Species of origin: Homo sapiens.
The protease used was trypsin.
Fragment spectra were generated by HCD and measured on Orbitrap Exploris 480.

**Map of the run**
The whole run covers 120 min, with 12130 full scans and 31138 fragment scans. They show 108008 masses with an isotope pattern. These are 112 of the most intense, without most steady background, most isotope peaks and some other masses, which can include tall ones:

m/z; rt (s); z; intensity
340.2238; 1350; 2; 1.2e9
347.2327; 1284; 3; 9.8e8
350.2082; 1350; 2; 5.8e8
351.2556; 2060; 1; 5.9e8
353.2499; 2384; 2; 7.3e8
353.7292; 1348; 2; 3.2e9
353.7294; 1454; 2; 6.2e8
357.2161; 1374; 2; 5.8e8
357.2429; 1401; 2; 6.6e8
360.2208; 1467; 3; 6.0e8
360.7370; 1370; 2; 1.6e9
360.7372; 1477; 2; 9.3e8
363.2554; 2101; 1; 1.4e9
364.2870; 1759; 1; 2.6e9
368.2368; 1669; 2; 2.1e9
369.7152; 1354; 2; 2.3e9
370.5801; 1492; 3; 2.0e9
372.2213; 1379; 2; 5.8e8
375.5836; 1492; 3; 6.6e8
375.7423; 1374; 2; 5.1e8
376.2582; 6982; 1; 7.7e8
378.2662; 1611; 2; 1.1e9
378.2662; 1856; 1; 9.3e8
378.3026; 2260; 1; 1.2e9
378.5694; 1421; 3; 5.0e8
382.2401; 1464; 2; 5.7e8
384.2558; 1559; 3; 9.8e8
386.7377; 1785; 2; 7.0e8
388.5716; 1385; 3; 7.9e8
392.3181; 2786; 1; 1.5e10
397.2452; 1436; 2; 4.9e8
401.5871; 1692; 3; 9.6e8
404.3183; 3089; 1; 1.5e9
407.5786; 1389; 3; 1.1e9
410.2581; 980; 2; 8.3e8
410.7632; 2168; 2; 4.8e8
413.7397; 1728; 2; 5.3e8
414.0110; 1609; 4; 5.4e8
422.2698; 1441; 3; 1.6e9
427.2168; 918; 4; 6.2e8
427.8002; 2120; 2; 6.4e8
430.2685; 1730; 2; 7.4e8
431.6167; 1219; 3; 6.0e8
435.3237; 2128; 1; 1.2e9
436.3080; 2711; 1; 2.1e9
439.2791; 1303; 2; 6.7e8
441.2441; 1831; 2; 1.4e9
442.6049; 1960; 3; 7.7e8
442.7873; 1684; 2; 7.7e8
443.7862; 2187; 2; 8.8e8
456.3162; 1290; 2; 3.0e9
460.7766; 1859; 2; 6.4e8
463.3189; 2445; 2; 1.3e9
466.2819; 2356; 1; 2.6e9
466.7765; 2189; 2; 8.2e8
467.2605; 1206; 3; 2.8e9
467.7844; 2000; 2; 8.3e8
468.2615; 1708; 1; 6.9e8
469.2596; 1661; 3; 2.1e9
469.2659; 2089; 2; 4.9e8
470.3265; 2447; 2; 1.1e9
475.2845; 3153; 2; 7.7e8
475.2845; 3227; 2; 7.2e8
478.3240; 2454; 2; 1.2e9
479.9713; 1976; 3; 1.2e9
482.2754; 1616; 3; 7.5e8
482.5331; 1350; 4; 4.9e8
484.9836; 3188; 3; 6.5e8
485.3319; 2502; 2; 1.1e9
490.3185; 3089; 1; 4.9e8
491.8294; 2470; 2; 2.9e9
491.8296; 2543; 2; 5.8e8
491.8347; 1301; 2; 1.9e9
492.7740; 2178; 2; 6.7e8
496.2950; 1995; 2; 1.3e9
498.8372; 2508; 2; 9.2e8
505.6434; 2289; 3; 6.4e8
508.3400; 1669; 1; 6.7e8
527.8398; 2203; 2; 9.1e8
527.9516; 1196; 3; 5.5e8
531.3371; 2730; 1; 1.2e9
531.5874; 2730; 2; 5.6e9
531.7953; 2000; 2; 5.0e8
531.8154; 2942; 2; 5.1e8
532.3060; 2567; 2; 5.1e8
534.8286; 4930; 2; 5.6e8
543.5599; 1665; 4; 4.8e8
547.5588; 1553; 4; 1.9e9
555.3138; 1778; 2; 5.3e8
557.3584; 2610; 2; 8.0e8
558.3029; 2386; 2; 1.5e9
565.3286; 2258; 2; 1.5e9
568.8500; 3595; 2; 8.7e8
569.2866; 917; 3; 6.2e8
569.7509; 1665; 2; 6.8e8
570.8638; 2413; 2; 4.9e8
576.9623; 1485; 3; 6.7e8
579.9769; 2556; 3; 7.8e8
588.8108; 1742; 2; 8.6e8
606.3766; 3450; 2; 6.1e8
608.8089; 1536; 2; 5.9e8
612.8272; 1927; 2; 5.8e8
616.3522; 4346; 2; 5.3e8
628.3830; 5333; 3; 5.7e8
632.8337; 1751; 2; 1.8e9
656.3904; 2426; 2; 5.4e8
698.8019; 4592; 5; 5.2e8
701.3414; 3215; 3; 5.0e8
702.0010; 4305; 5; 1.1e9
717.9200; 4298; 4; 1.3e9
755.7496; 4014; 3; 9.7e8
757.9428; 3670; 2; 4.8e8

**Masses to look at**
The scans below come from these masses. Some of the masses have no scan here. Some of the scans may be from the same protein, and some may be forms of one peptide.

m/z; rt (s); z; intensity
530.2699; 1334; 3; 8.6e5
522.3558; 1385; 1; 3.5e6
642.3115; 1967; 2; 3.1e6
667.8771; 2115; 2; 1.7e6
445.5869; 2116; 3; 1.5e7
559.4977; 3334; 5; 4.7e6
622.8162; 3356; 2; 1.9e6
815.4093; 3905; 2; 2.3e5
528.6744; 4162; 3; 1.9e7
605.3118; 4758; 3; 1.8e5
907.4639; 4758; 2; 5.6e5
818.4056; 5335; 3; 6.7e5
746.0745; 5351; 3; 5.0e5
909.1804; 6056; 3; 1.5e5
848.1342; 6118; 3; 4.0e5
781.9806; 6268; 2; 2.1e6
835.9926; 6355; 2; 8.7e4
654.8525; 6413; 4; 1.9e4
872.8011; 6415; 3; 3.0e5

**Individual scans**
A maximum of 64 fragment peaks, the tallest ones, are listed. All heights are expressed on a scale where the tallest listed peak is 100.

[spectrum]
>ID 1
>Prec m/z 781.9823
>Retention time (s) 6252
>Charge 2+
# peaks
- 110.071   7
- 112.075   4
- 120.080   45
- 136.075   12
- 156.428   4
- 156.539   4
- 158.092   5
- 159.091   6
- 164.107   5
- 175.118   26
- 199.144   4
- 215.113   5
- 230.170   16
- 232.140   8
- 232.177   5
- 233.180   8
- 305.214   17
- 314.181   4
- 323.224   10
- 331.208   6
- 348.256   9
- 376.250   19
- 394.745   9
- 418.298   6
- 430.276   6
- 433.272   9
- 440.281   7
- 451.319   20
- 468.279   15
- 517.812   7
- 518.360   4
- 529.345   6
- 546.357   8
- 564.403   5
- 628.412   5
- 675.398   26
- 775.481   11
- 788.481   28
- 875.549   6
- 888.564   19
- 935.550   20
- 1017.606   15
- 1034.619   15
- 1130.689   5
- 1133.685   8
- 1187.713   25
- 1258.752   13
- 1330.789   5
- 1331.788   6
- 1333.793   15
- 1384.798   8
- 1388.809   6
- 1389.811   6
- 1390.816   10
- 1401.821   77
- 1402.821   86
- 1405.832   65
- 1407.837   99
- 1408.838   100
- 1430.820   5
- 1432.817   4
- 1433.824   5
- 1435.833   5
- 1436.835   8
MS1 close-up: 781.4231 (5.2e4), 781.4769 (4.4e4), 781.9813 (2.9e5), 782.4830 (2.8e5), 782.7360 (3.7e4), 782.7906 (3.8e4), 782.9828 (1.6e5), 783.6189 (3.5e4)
Hits:
#1 (tmtpro)-AGIEIFVVVVGR (0.99)
Source protein: Collagen alpha-1(VI) chain (COL6A1, P12109)
Ions assigned:
120.080 → F immonium
158.092 → y1-NH3
175.118 → y1
215.113 → y2-NH3
232.140 → y2
305.214 → intact tag
314.181 → y3-NH3
331.208 → y3
348.256 → a1
376.250 → b1
430.276 → y4
433.272 → b2
518.360 → a3
529.345 → y5
546.357 → b3
628.412 → y6
675.398 → b4
775.481 → y7
788.481 → b5
888.564 → y8
935.550 → b6
1017.606 → y9
1034.619 → b7
1130.689 → y10
1133.685 → b8
1187.713 → y11

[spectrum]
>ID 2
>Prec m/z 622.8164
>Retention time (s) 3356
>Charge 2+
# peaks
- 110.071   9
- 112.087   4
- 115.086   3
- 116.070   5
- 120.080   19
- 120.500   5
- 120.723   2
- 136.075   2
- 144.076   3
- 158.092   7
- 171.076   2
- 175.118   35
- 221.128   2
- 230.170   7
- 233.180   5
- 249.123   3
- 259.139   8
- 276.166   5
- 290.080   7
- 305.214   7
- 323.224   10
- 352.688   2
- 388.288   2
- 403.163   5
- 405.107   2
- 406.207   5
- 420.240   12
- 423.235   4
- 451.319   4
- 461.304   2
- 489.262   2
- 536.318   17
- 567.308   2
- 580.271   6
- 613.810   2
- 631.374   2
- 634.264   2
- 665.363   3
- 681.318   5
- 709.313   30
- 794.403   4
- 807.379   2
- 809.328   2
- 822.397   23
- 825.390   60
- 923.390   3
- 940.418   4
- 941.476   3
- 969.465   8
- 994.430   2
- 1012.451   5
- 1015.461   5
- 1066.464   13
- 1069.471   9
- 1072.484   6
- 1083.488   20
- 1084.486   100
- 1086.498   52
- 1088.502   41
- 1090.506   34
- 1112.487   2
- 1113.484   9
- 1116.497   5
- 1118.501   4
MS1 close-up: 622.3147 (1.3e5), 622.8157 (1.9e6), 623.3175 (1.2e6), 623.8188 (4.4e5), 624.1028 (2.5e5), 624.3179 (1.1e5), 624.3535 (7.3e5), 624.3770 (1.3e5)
Hits:
#1 (tmtpro)-N(deam)C(cam)ELFTR (0.99)
Source protein: Coagulation factor X (F10, P00742)
Ions assigned:
112.087 → R-NH3 immonium
120.080 → F immonium
158.092 → y1-NH3
175.118 → y1
259.139 → y2-NH3
276.166 → y2
305.214 → intact tag
403.163 → int(C(cam)EL)
406.207 → y3-NH3
420.240 → b1
423.235 → y3
536.318 → y4
580.271 → b2
613.810 → precursor-H2O²⁺
665.363 → y5
681.318 → a3
709.313 → b3
794.403 → a4
807.379 → y6-H2O
822.397 → b4
825.390 → y6
941.476 → a5
969.465 → b5

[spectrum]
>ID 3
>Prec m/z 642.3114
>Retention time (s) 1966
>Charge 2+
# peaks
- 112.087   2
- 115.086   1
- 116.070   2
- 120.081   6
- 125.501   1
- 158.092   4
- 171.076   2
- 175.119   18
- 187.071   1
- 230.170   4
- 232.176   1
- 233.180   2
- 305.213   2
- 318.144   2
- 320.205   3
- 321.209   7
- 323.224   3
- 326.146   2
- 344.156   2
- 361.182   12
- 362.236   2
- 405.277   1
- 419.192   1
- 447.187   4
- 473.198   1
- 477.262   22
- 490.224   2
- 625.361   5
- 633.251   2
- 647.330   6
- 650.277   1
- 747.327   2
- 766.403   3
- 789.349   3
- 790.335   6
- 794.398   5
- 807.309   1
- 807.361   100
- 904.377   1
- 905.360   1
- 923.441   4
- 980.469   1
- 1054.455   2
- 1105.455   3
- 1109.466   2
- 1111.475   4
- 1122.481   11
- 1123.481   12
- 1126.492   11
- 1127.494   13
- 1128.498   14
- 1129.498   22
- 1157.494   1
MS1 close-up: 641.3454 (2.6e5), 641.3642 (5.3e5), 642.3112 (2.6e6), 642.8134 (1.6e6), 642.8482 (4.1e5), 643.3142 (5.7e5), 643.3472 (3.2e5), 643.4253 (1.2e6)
Hits:
#1 (tmtpro)-GDP(ox)GFEGER (0.75)
Source protein: Collagen alpha-1(VI) chain (COL6A1, P12109), if the peptide is right
Ions assigned:
112.087 → R-NH3 immonium
120.081 → F immonium
158.092 → y1-NH3
171.076 → int(P(ox)G)
175.119 → y1
187.071 → int(EG)
305.213 → intact tag
318.144 → int(P(ox)GF)
344.156 → y3-NH3
361.182 → y3
362.236 → b1
447.187 → int(P(ox)GFE)
473.198 → y4-NH3
477.262 → b2
490.224 → y4
633.251 → int(P(ox)GFEGE)
647.330 → b4
766.403 → a5
789.349 → y7-H2O
790.335 → y7-NH3
794.398 → b5
807.361 → y7
904.377 → y8-H2O
905.360 → y8-NH3
923.441 → b6
980.469 → b7

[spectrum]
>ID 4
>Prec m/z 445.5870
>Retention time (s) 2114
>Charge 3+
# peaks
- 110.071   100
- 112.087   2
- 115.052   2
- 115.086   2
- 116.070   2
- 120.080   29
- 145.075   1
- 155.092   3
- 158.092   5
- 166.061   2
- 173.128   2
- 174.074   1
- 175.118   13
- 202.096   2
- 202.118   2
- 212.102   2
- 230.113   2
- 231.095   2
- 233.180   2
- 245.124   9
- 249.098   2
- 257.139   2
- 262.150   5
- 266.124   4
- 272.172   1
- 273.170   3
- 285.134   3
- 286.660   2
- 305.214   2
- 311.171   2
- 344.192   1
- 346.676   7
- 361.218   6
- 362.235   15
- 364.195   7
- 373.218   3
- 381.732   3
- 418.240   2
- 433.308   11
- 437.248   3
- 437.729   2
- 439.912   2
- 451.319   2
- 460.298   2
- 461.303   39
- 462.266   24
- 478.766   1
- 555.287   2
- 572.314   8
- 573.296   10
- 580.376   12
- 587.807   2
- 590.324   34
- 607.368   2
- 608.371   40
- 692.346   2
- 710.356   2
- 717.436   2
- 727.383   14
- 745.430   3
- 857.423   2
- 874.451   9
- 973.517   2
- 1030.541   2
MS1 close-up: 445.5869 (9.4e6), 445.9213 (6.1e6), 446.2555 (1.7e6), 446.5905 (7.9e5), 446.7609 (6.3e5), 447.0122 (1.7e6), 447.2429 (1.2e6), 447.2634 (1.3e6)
Hits:
#1 (tmtpro)-GVFHQTVSR (0.99)
Source protein: Collagen alpha-1(VI) chain (COL6A1, P12109)
Ions assigned:
110.071 → H immonium
112.087 → R-NH3 immonium
120.080 → F immonium
158.092 → y1-NH3
175.118 → y1
202.118 → int(QT-CO)
212.102 → int(QT-H2O)
230.113 → int(QT)
245.124 → y2-NH3
257.139 → int(FH-CO)
262.150 → y2
266.124 → int(HQ)
285.134 → int(FH)
286.660 → y5-H2O²⁺
305.214 → intact tag
344.192 → y3-NH3
361.218 → y3
362.235 → b1
364.195 → y6²⁺
373.218 → b4²⁺
433.308 → a2
437.248 → b5²⁺
437.729 → y7²⁺
439.912 → precursor-NH3³⁺
461.303 → b2
462.266 → y4
478.766 → b6-H2O²⁺
572.314 → y5-H2O
573.296 → y5-NH3
580.376 → a3
590.324 → y5
608.371 → b3
710.356 → y6-NH3
717.436 → a4
727.383 → y6
745.430 → b4
857.423 → y7-NH3
874.451 → y7
973.517 → y8

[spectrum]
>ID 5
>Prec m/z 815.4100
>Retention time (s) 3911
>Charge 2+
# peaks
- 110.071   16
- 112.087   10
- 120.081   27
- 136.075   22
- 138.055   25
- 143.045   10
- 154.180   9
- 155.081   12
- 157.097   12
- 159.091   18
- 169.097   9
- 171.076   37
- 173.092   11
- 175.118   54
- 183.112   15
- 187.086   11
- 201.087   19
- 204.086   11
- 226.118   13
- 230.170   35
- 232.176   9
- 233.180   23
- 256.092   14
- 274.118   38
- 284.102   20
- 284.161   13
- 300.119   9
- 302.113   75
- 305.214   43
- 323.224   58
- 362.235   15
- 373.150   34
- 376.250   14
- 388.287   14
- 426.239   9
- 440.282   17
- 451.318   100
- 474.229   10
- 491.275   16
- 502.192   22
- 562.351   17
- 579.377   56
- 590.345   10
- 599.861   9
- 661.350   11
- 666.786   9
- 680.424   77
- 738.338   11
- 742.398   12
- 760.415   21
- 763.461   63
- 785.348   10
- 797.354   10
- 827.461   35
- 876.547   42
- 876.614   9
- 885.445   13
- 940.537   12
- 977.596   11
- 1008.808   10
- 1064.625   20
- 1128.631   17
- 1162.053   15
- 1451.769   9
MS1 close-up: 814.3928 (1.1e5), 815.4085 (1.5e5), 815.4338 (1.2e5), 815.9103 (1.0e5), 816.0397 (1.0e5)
Hits:
#1 DWAESTLM(ox)TQK(tmtpro) (0.99)
Source protein: Coagulation factor X (F10, P00742)
Ions assigned:
159.091 → W immonium
274.118 → a2
284.102 → b2-H2O
302.113 → b2
305.214 → intact tag
373.150 → b3
451.318 → y1
502.192 → b4
562.351 → y2-NH3
579.377 → y2
680.424 → y3
763.461 → y4-CH4SO
785.348 → b7-H2O
827.461 → y4
876.547 → y5-CH4SO
940.537 → y5
977.596 → y6-CH4SO
1064.625 → y7-CH4SO
1128.631 → y7

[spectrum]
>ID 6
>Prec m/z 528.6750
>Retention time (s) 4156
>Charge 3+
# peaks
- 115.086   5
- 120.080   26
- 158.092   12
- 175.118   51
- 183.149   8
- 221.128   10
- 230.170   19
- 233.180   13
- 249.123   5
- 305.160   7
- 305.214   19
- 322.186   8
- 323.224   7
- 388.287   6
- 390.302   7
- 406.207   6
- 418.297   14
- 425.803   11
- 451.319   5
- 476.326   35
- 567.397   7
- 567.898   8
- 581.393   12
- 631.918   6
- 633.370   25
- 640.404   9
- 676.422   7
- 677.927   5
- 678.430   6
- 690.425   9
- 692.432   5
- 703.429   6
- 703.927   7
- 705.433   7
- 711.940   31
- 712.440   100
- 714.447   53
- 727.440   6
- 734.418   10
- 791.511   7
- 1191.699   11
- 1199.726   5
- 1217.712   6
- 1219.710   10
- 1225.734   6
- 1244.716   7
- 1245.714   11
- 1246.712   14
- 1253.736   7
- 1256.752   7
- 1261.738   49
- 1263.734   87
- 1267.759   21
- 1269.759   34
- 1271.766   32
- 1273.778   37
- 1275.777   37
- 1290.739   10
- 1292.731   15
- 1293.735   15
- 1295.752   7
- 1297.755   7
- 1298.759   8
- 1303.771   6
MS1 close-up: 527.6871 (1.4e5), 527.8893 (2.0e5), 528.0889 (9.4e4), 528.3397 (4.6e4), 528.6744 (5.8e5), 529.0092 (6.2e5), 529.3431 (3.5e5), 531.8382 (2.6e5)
Hits:
#1 (tmtpro)-LK(tmtpro)TPITFR (0.99)
Source protein: Coagulation factor X (F10, P00742)
Ions assigned:
120.080 → F immonium
158.092 → y1-NH3
175.118 → y1
305.160 → y2-NH3
305.214 → intact tag
322.186 → y2
390.302 → a1
406.207 → y3-NH3
418.297 → b1
425.803 → b2²⁺
476.326 → b3²⁺
581.393 → b5²⁺
631.918 → b6²⁺
633.370 → y5
734.418 → y6

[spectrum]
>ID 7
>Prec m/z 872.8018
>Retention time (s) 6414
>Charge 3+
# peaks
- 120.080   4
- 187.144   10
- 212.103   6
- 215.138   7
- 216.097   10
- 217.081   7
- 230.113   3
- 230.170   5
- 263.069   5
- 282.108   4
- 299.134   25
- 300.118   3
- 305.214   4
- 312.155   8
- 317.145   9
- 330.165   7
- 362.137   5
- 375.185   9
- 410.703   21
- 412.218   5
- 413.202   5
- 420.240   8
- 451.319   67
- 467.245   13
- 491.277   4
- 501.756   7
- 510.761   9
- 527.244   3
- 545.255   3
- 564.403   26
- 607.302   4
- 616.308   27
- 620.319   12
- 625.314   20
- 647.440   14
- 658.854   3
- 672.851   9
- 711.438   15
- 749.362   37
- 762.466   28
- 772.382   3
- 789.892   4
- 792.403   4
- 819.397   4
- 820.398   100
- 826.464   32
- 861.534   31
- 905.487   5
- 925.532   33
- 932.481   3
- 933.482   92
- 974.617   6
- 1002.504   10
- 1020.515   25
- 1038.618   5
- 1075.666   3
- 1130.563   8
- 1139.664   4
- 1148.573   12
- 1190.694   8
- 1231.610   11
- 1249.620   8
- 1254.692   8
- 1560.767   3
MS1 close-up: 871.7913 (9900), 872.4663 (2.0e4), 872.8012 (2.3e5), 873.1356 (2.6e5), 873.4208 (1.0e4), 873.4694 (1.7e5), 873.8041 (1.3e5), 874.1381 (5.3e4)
Hits:
#1 (tmtpro)-DAEEAISQTIDTIVDM(ox)IK(tmtpro) (0.99)
Source protein: Collagen alpha-1(VI) chain (COL6A1, P12109)
Ions assigned:
187.144 → int(TI-CO)
212.103 → int(QT-H2O)
215.138 → int(TI)
216.097 → int(SQ)
217.081 → int(DT)
230.113 → int(QT)
263.069 → int(DM(ox))
299.134 → int(SQT-H2O)
305.214 → intact tag
312.155 → int(TID-H2O)
317.145 → int(SQT)
330.165 → int(TID)
362.137 → int(VDM(ox))
420.240 → b1
451.319 → y1
491.277 → b2
564.403 → y2
620.319 → b3
647.440 → y3-CH4SO
711.438 → y3
749.362 → b4
762.466 → y4-CH4SO
792.403 → a5
820.398 → b5
826.464 → y4
861.534 → y5-CH4SO
905.487 → a6
925.532 → y5
933.482 → b6
974.617 → y6-CH4SO
1002.504 → b7-H2O
1020.515 → b7
1038.618 → y6
1075.666 → y7-CH4SO
1130.563 → b8-H2O
1139.664 → y7
1148.573 → b8
1190.694 → y8-CH4SO
1231.610 → b9-H2O
1249.620 → b9
1254.692 → y8
1560.767 → b12-H2O

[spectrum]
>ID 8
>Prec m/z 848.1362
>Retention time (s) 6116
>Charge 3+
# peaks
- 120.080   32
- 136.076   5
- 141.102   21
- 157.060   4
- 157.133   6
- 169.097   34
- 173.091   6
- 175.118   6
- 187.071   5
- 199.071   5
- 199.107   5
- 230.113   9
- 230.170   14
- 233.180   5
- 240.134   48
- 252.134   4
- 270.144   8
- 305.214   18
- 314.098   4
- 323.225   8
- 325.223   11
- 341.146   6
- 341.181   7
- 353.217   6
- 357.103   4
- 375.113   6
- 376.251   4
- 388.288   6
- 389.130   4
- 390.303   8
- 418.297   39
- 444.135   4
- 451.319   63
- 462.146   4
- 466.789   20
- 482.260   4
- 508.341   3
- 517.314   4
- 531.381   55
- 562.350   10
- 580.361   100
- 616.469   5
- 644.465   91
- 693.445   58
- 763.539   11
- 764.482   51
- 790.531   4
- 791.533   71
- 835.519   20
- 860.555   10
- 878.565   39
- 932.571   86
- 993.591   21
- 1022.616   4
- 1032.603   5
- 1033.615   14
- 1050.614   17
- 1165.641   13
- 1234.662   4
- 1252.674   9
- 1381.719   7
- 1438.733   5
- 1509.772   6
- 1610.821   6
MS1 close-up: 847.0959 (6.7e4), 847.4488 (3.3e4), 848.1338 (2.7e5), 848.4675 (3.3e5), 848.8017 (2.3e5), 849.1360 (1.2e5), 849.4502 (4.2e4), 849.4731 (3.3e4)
Hits:
#1 (tmtpro)-LLLFSDGN(deam)SQ(deam)GATPAAIEK(tmtpro) (0.99)
Source protein: Collagen alpha-1(VI) chain (COL6A1, P12109)
Ions assigned:
120.080 → F immonium
141.102 → int(PA-CO)
169.097 → int(PA)
173.091 → int(AT)
187.071 → int(Q(deam)G)
199.107 → int(TP)
230.113 → int(GAT)
240.134 → int(PAA)
252.134 → int(ATP-H2O)
270.144 → int(ATP)
305.214 → intact tag
341.181 → int(ATPA)
353.217 → int(PAAI)
375.113 → int(SDGN(deam))
389.130 → int(GN(deam)SQ(deam))
390.303 → a1
418.297 → b1
451.319 → y1
466.789 → y6²⁺
482.260 → int(PAAIE)
517.314 → y7²⁺
531.381 → b2
562.350 → y2-H2O
580.361 → y2
616.469 → a3
644.465 → b3
693.445 → y3
763.539 → a4
764.482 → y4
791.533 → b4
835.519 → y5
860.555 → b5-H2O
878.565 → b5
932.571 → y6
993.591 → b6
1022.616 → a7
1032.603 → b7-H2O
1033.615 → y7
1050.614 → b7
1165.641 → b8
1234.662 → b9-H2O
1252.674 → b9
1381.719 → b10
1438.733 → b11
1509.772 → b12
1610.821 → b13

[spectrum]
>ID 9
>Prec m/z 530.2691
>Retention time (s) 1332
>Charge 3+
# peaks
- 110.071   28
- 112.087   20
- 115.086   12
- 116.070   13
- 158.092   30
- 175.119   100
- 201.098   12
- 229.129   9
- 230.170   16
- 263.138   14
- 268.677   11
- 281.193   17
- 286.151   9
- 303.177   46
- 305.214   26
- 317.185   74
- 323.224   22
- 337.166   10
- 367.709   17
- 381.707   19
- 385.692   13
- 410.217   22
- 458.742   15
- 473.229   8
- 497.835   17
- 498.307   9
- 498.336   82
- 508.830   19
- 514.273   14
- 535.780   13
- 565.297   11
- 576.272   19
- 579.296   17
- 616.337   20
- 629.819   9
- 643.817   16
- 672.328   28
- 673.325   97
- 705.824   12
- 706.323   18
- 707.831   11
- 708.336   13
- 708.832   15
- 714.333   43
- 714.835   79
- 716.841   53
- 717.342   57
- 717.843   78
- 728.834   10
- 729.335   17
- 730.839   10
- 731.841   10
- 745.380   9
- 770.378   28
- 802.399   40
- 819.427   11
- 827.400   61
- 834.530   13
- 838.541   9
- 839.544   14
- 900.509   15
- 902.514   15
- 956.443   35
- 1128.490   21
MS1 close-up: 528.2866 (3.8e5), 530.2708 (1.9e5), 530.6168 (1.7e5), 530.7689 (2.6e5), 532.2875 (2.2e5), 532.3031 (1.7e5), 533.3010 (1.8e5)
Hits:
#1 (tmtpro)-RGDEGPPGSEGAR (0.99)
Source protein: Collagen alpha-1(VI) chain (COL6A1, P12109)
Ions assigned:
112.087 → R-NH3 immonium
158.092 → y1-NH3
175.119 → y1
229.129 → y2-NH3
286.151 → y3-NH3
303.177 → y3
305.214 → intact tag
317.185 → b3²⁺
337.166 → y7²⁺
381.707 → b4²⁺
385.692 → y8²⁺
410.217 → b5²⁺
458.742 → b6²⁺
535.780 → b8²⁺
576.272 → y6
579.296 → b9²⁺
616.337 → b3-NH3
643.817 → b10²⁺
672.328 → b11²⁺
673.325 → y7
745.380 → b4-NH3
770.378 → y8
802.399 → b5-NH3
819.427 → b5
827.400 → y9
956.443 → y10
1128.490 → y12

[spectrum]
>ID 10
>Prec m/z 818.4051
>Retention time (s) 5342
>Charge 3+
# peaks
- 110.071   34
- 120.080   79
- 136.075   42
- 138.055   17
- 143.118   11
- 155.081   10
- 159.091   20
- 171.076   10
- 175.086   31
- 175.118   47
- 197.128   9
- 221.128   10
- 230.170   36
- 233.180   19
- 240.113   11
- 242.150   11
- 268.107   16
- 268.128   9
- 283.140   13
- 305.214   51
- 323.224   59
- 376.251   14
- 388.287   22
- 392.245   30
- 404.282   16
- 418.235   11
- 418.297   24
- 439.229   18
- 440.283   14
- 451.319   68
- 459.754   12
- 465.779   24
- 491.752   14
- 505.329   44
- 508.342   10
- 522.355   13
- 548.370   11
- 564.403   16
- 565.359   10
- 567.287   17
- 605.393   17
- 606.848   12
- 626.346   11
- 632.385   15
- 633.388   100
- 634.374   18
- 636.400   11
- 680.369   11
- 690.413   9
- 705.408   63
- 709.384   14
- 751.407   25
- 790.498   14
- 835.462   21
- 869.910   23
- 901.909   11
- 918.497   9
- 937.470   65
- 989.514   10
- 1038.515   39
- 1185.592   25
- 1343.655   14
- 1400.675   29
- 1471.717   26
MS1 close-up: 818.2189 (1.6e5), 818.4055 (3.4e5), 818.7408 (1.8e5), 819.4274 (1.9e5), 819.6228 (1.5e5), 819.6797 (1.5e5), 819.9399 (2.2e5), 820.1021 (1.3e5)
Hits:
#1 (tmtpro)-SLQW(ox)M(ox)AGGTFTGEALQYTR (0.90)
Source protein: Collagen alpha-1(VI) chain (COL6A1, P12109)
Ions assigned:
120.080 → F immonium
136.075 → Y immonium
159.091 → W immonium
175.118 → y1
242.150 → int(LQ)
305.214 → intact tag
392.245 → b1
439.229 → y3
505.329 → b2
567.287 → y4
605.393 → a3
633.388 → b3
680.369 → y5
751.407 → y6
835.462 → b4
901.909 → y16-H2O²⁺
918.497 → b5-CH4SO
937.470 → y8
1038.515 → y9
1185.592 → y10
1343.655 → y12
1400.675 → y13
1471.717 → y14

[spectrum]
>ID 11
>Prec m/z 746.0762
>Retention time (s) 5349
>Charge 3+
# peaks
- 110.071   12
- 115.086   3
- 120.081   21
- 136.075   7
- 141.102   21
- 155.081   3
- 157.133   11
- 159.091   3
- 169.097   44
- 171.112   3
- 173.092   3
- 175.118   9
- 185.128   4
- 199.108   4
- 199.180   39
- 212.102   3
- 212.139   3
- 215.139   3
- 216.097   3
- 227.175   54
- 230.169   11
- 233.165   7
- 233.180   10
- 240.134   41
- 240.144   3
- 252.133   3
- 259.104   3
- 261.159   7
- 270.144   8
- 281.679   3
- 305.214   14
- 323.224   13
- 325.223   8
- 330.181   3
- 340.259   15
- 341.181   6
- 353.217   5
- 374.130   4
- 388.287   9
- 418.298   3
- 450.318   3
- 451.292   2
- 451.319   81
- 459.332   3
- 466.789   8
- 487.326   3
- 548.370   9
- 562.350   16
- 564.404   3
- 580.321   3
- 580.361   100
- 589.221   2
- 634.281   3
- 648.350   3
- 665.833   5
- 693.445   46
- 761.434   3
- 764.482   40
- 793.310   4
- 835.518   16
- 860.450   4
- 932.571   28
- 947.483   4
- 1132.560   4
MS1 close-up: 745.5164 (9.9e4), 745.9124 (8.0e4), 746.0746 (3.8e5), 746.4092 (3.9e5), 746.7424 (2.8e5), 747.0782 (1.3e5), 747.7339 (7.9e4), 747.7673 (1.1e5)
Against scan 8, this peptide measures about 306.18 Da lighter. Shared peaks include scan 8's y1, y2, y3, y4, y5, y6 and y6²⁺. Shifted by that mass: scan 8's b11 to 1132.560.
Hits:
#1 LLLFSDGNSQGATPAAIEK(tmtpro) (0.99)
Source protein: Collagen alpha-1(VI) chain (COL6A1, P12109)
Ions assigned:
120.081 → F immonium
141.102 → int(PA-CO)
155.081 → int(AT-H2O)
157.133 → int(AI-CO)
169.097 → int(PA)
171.112 → int(TP-CO)
173.092 → int(AT)
185.128 → int(AI)
199.108 → int(TP)
199.180 → a2
216.097 → int(SQ)
227.175 → b2
233.165 → int(LF-CO)
240.134 → int(PAA)
252.133 → int(ATP-H2O)
259.104 → int(GNS)
261.159 → int(LF)
270.144 → int(ATP)
281.679 → y2-H2O²⁺
305.214 → intact tag
340.259 → b3
341.181 → int(ATPA)
353.217 → int(PAAI)
374.130 → int(SDGN)
451.319 → y1
459.332 → a4
466.789 → y6²⁺
487.326 → b4
562.350 → y2-H2O
580.361 → y2
693.445 → y3
764.482 → y4
835.518 → y5
860.450 → b8
932.571 → y6
947.483 → b9
1132.560 → b11

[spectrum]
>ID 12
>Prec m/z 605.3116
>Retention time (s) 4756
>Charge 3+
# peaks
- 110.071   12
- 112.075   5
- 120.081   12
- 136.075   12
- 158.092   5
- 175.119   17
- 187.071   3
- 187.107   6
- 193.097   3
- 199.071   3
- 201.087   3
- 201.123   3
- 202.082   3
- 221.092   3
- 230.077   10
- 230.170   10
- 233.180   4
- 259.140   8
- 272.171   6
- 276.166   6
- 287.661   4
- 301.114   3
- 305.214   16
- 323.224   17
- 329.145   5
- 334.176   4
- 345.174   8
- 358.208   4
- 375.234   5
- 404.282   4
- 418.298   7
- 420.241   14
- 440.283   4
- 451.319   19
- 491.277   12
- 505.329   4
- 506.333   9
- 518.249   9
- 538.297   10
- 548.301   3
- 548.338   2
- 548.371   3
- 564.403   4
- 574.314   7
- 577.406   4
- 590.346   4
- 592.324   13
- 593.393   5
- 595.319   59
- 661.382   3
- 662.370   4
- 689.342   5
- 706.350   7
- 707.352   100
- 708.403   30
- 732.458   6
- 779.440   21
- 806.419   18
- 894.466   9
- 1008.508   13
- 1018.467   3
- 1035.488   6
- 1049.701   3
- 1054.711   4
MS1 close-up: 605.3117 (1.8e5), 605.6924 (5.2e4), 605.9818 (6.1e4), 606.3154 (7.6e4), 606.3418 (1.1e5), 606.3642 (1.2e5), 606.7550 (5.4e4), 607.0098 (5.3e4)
Hits:
#1 (tmtpro)-DATDVNDALGYVTR (0.99)
Source protein: Collagen alpha-1(VI) chain (COL6A1, P12109)
Ions assigned:
136.075 → Y immonium
158.092 → y1-NH3
175.119 → y1
187.071 → int(DA)
193.097 → int(GY-CO)
201.123 → int(VT)
202.082 → int(ND-CO)
221.092 → int(GY)
230.077 → int(ND)
259.140 → y2-NH3
276.166 → y2
301.114 → int(NDA)
305.214 → intact tag
329.145 → int(DVN)
334.176 → int(LGY)
358.208 → y3-NH3
375.234 → y3
420.241 → b1
491.277 → b2
538.297 → y4
574.314 → b3-H2O
592.324 → b3
595.319 → y5
689.342 → b4-H2O
707.352 → b4
708.403 → y6
779.440 → y7
806.419 → b5
894.466 → y8
1008.508 → y9
1018.467 → b7-NH3
1035.488 → b7

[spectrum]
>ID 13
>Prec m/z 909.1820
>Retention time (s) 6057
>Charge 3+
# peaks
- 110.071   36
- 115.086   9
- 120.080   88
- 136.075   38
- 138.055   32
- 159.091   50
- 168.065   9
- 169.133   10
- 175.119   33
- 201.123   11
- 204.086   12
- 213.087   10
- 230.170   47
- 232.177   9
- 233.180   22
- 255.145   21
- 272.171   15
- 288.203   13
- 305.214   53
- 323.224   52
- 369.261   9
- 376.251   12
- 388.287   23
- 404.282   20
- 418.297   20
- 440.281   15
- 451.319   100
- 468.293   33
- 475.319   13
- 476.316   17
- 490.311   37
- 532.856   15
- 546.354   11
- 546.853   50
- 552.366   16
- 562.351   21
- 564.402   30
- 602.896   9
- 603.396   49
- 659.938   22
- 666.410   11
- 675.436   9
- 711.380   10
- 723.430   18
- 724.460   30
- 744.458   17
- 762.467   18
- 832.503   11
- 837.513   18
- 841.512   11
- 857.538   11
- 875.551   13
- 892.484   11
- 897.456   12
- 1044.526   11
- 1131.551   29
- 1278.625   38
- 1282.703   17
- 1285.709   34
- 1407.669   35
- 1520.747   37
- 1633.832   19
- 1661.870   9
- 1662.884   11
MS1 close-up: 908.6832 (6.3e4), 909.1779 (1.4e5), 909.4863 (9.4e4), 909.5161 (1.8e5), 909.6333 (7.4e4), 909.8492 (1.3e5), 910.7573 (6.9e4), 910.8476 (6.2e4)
Hits:
#1 (tmtpro)-K(tmtpro)NQLLLEFSFWNEPVPR (0.99)
Source protein: Protein NipSnap homolog 2 (NIPSNAP2, O75323)
Ions assigned:
120.080 → F immonium
159.091 → W immonium
175.119 → y1
255.145 → y2-NH3
272.171 → y2
305.214 → intact tag
369.261 → b1²⁺
468.293 → y4
490.311 → b3²⁺
546.853 → b4²⁺
603.396 → b5²⁺
659.938 → b6²⁺
711.380 → y6
724.460 → b7²⁺
832.503 → b9-H2O²⁺
841.512 → b9²⁺
897.456 → y7
1044.526 → y8
1131.551 → y9
1278.625 → y10
1407.669 → y11
1520.747 → y12
1633.832 → y13

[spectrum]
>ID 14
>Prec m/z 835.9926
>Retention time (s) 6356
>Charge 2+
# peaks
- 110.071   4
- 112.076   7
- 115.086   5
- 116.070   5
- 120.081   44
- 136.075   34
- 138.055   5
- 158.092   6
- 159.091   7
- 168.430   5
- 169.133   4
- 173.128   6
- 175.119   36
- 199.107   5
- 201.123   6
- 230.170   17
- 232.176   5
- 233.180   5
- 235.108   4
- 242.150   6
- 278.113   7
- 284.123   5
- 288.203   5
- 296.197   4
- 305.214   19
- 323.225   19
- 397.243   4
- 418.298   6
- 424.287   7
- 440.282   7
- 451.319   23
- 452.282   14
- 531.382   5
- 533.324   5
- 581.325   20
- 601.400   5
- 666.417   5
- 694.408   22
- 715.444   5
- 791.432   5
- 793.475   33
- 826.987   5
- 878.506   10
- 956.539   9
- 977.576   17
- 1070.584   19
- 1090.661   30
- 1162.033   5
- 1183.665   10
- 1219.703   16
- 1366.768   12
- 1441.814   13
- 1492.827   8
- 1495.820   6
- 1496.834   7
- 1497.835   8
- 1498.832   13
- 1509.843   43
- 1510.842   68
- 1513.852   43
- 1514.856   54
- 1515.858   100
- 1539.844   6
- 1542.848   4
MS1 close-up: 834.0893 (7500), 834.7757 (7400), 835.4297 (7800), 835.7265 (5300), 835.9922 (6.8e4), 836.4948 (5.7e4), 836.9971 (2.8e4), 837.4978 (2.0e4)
Hits:
#1 (tmtpro)-FEIVYNLLSLR (0.99)
Source protein: NADH dehydrogenase [ubiquinone] iron-sulfur protein 3, mitochondrial (NDUFS3, O75489)
Ions assigned:
120.081 → F immonium
136.075 → Y immonium
158.092 → y1-NH3
175.119 → y1
288.203 → y2
305.214 → intact tag
424.287 → a1
452.282 → b1
581.325 → b2
601.400 → y5
666.417 → a3
694.408 → b3
715.444 → y6
793.475 → b4
826.987 → precursor-H2O²⁺
878.506 → y7
956.539 → b5
977.576 → y8
1070.584 → b6
1090.661 → y9
1183.665 → b7
1219.703 → y10

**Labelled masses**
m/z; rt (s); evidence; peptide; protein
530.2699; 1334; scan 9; (tmtpro)-RGDEGPPGSEGAR; COL6A1
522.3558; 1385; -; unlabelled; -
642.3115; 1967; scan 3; (tmtpro)-GDP(ox)GFEGER (uncertain); COL6A1, if the peptide is right
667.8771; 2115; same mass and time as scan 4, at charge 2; (tmtpro)-GVFHQTVSR; COL6A1
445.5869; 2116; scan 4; (tmtpro)-GVFHQTVSR; COL6A1
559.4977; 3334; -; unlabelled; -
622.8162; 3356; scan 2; (tmtpro)-N(deam)C(cam)ELFTR; F10
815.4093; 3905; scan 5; DWAESTLM(ox)TQK(tmtpro); F10
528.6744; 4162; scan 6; (tmtpro)-LK(tmtpro)TPITFR; F10
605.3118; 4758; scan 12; (tmtpro)-DATDVNDALGYVTR; COL6A1
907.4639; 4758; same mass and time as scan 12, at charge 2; (tmtpro)-DATDVNDALGYVTR; COL6A1
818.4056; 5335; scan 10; (tmtpro)-SLQW(ox)M(ox)AGGTFTGEALQYTR; COL6A1
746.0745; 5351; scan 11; LLLFSDGNSQGATPAAIEK(tmtpro); COL6A1
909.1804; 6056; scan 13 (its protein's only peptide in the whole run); (tmtpro)-K(tmtpro)NQLLLEFSFWNEPVPR; NIPSNAP2 (rests on one peptide)
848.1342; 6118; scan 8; (tmtpro)-LLLFSDGN(deam)SQ(deam)GATPAAIEK(tmtpro); COL6A1
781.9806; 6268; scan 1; (tmtpro)-AGIEIFVVVVGR; COL6A1
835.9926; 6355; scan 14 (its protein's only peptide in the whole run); (tmtpro)-FEIVYNLLSLR; NDUFS3 (rests on one peptide)
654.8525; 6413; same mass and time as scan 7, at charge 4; (tmtpro)-DAEEAISQTIDTIVDM(ox)IK(tmtpro); COL6A1
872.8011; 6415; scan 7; (tmtpro)-DAEEAISQTIDTIVDM(ox)IK(tmtpro); COL6A1

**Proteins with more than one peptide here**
- Scans 1, 4, 7, 8, 9, 10, 11 and 12: 7 peptides of Collagen alpha-1(VI) chain (COL6A1, P12109). These scans cover residues 223-240, 478-490, 693-711, 912-925, 939-957, 965-976 and 1015-1023 of its 1028 residues. Scan 3 may belong here too.
- Scans 2, 5 and 6: 3 peptides of Coagulation factor X (F10, P00742). These scans cover residues 120-126, 328-335 and 347-357 of its 488 residues.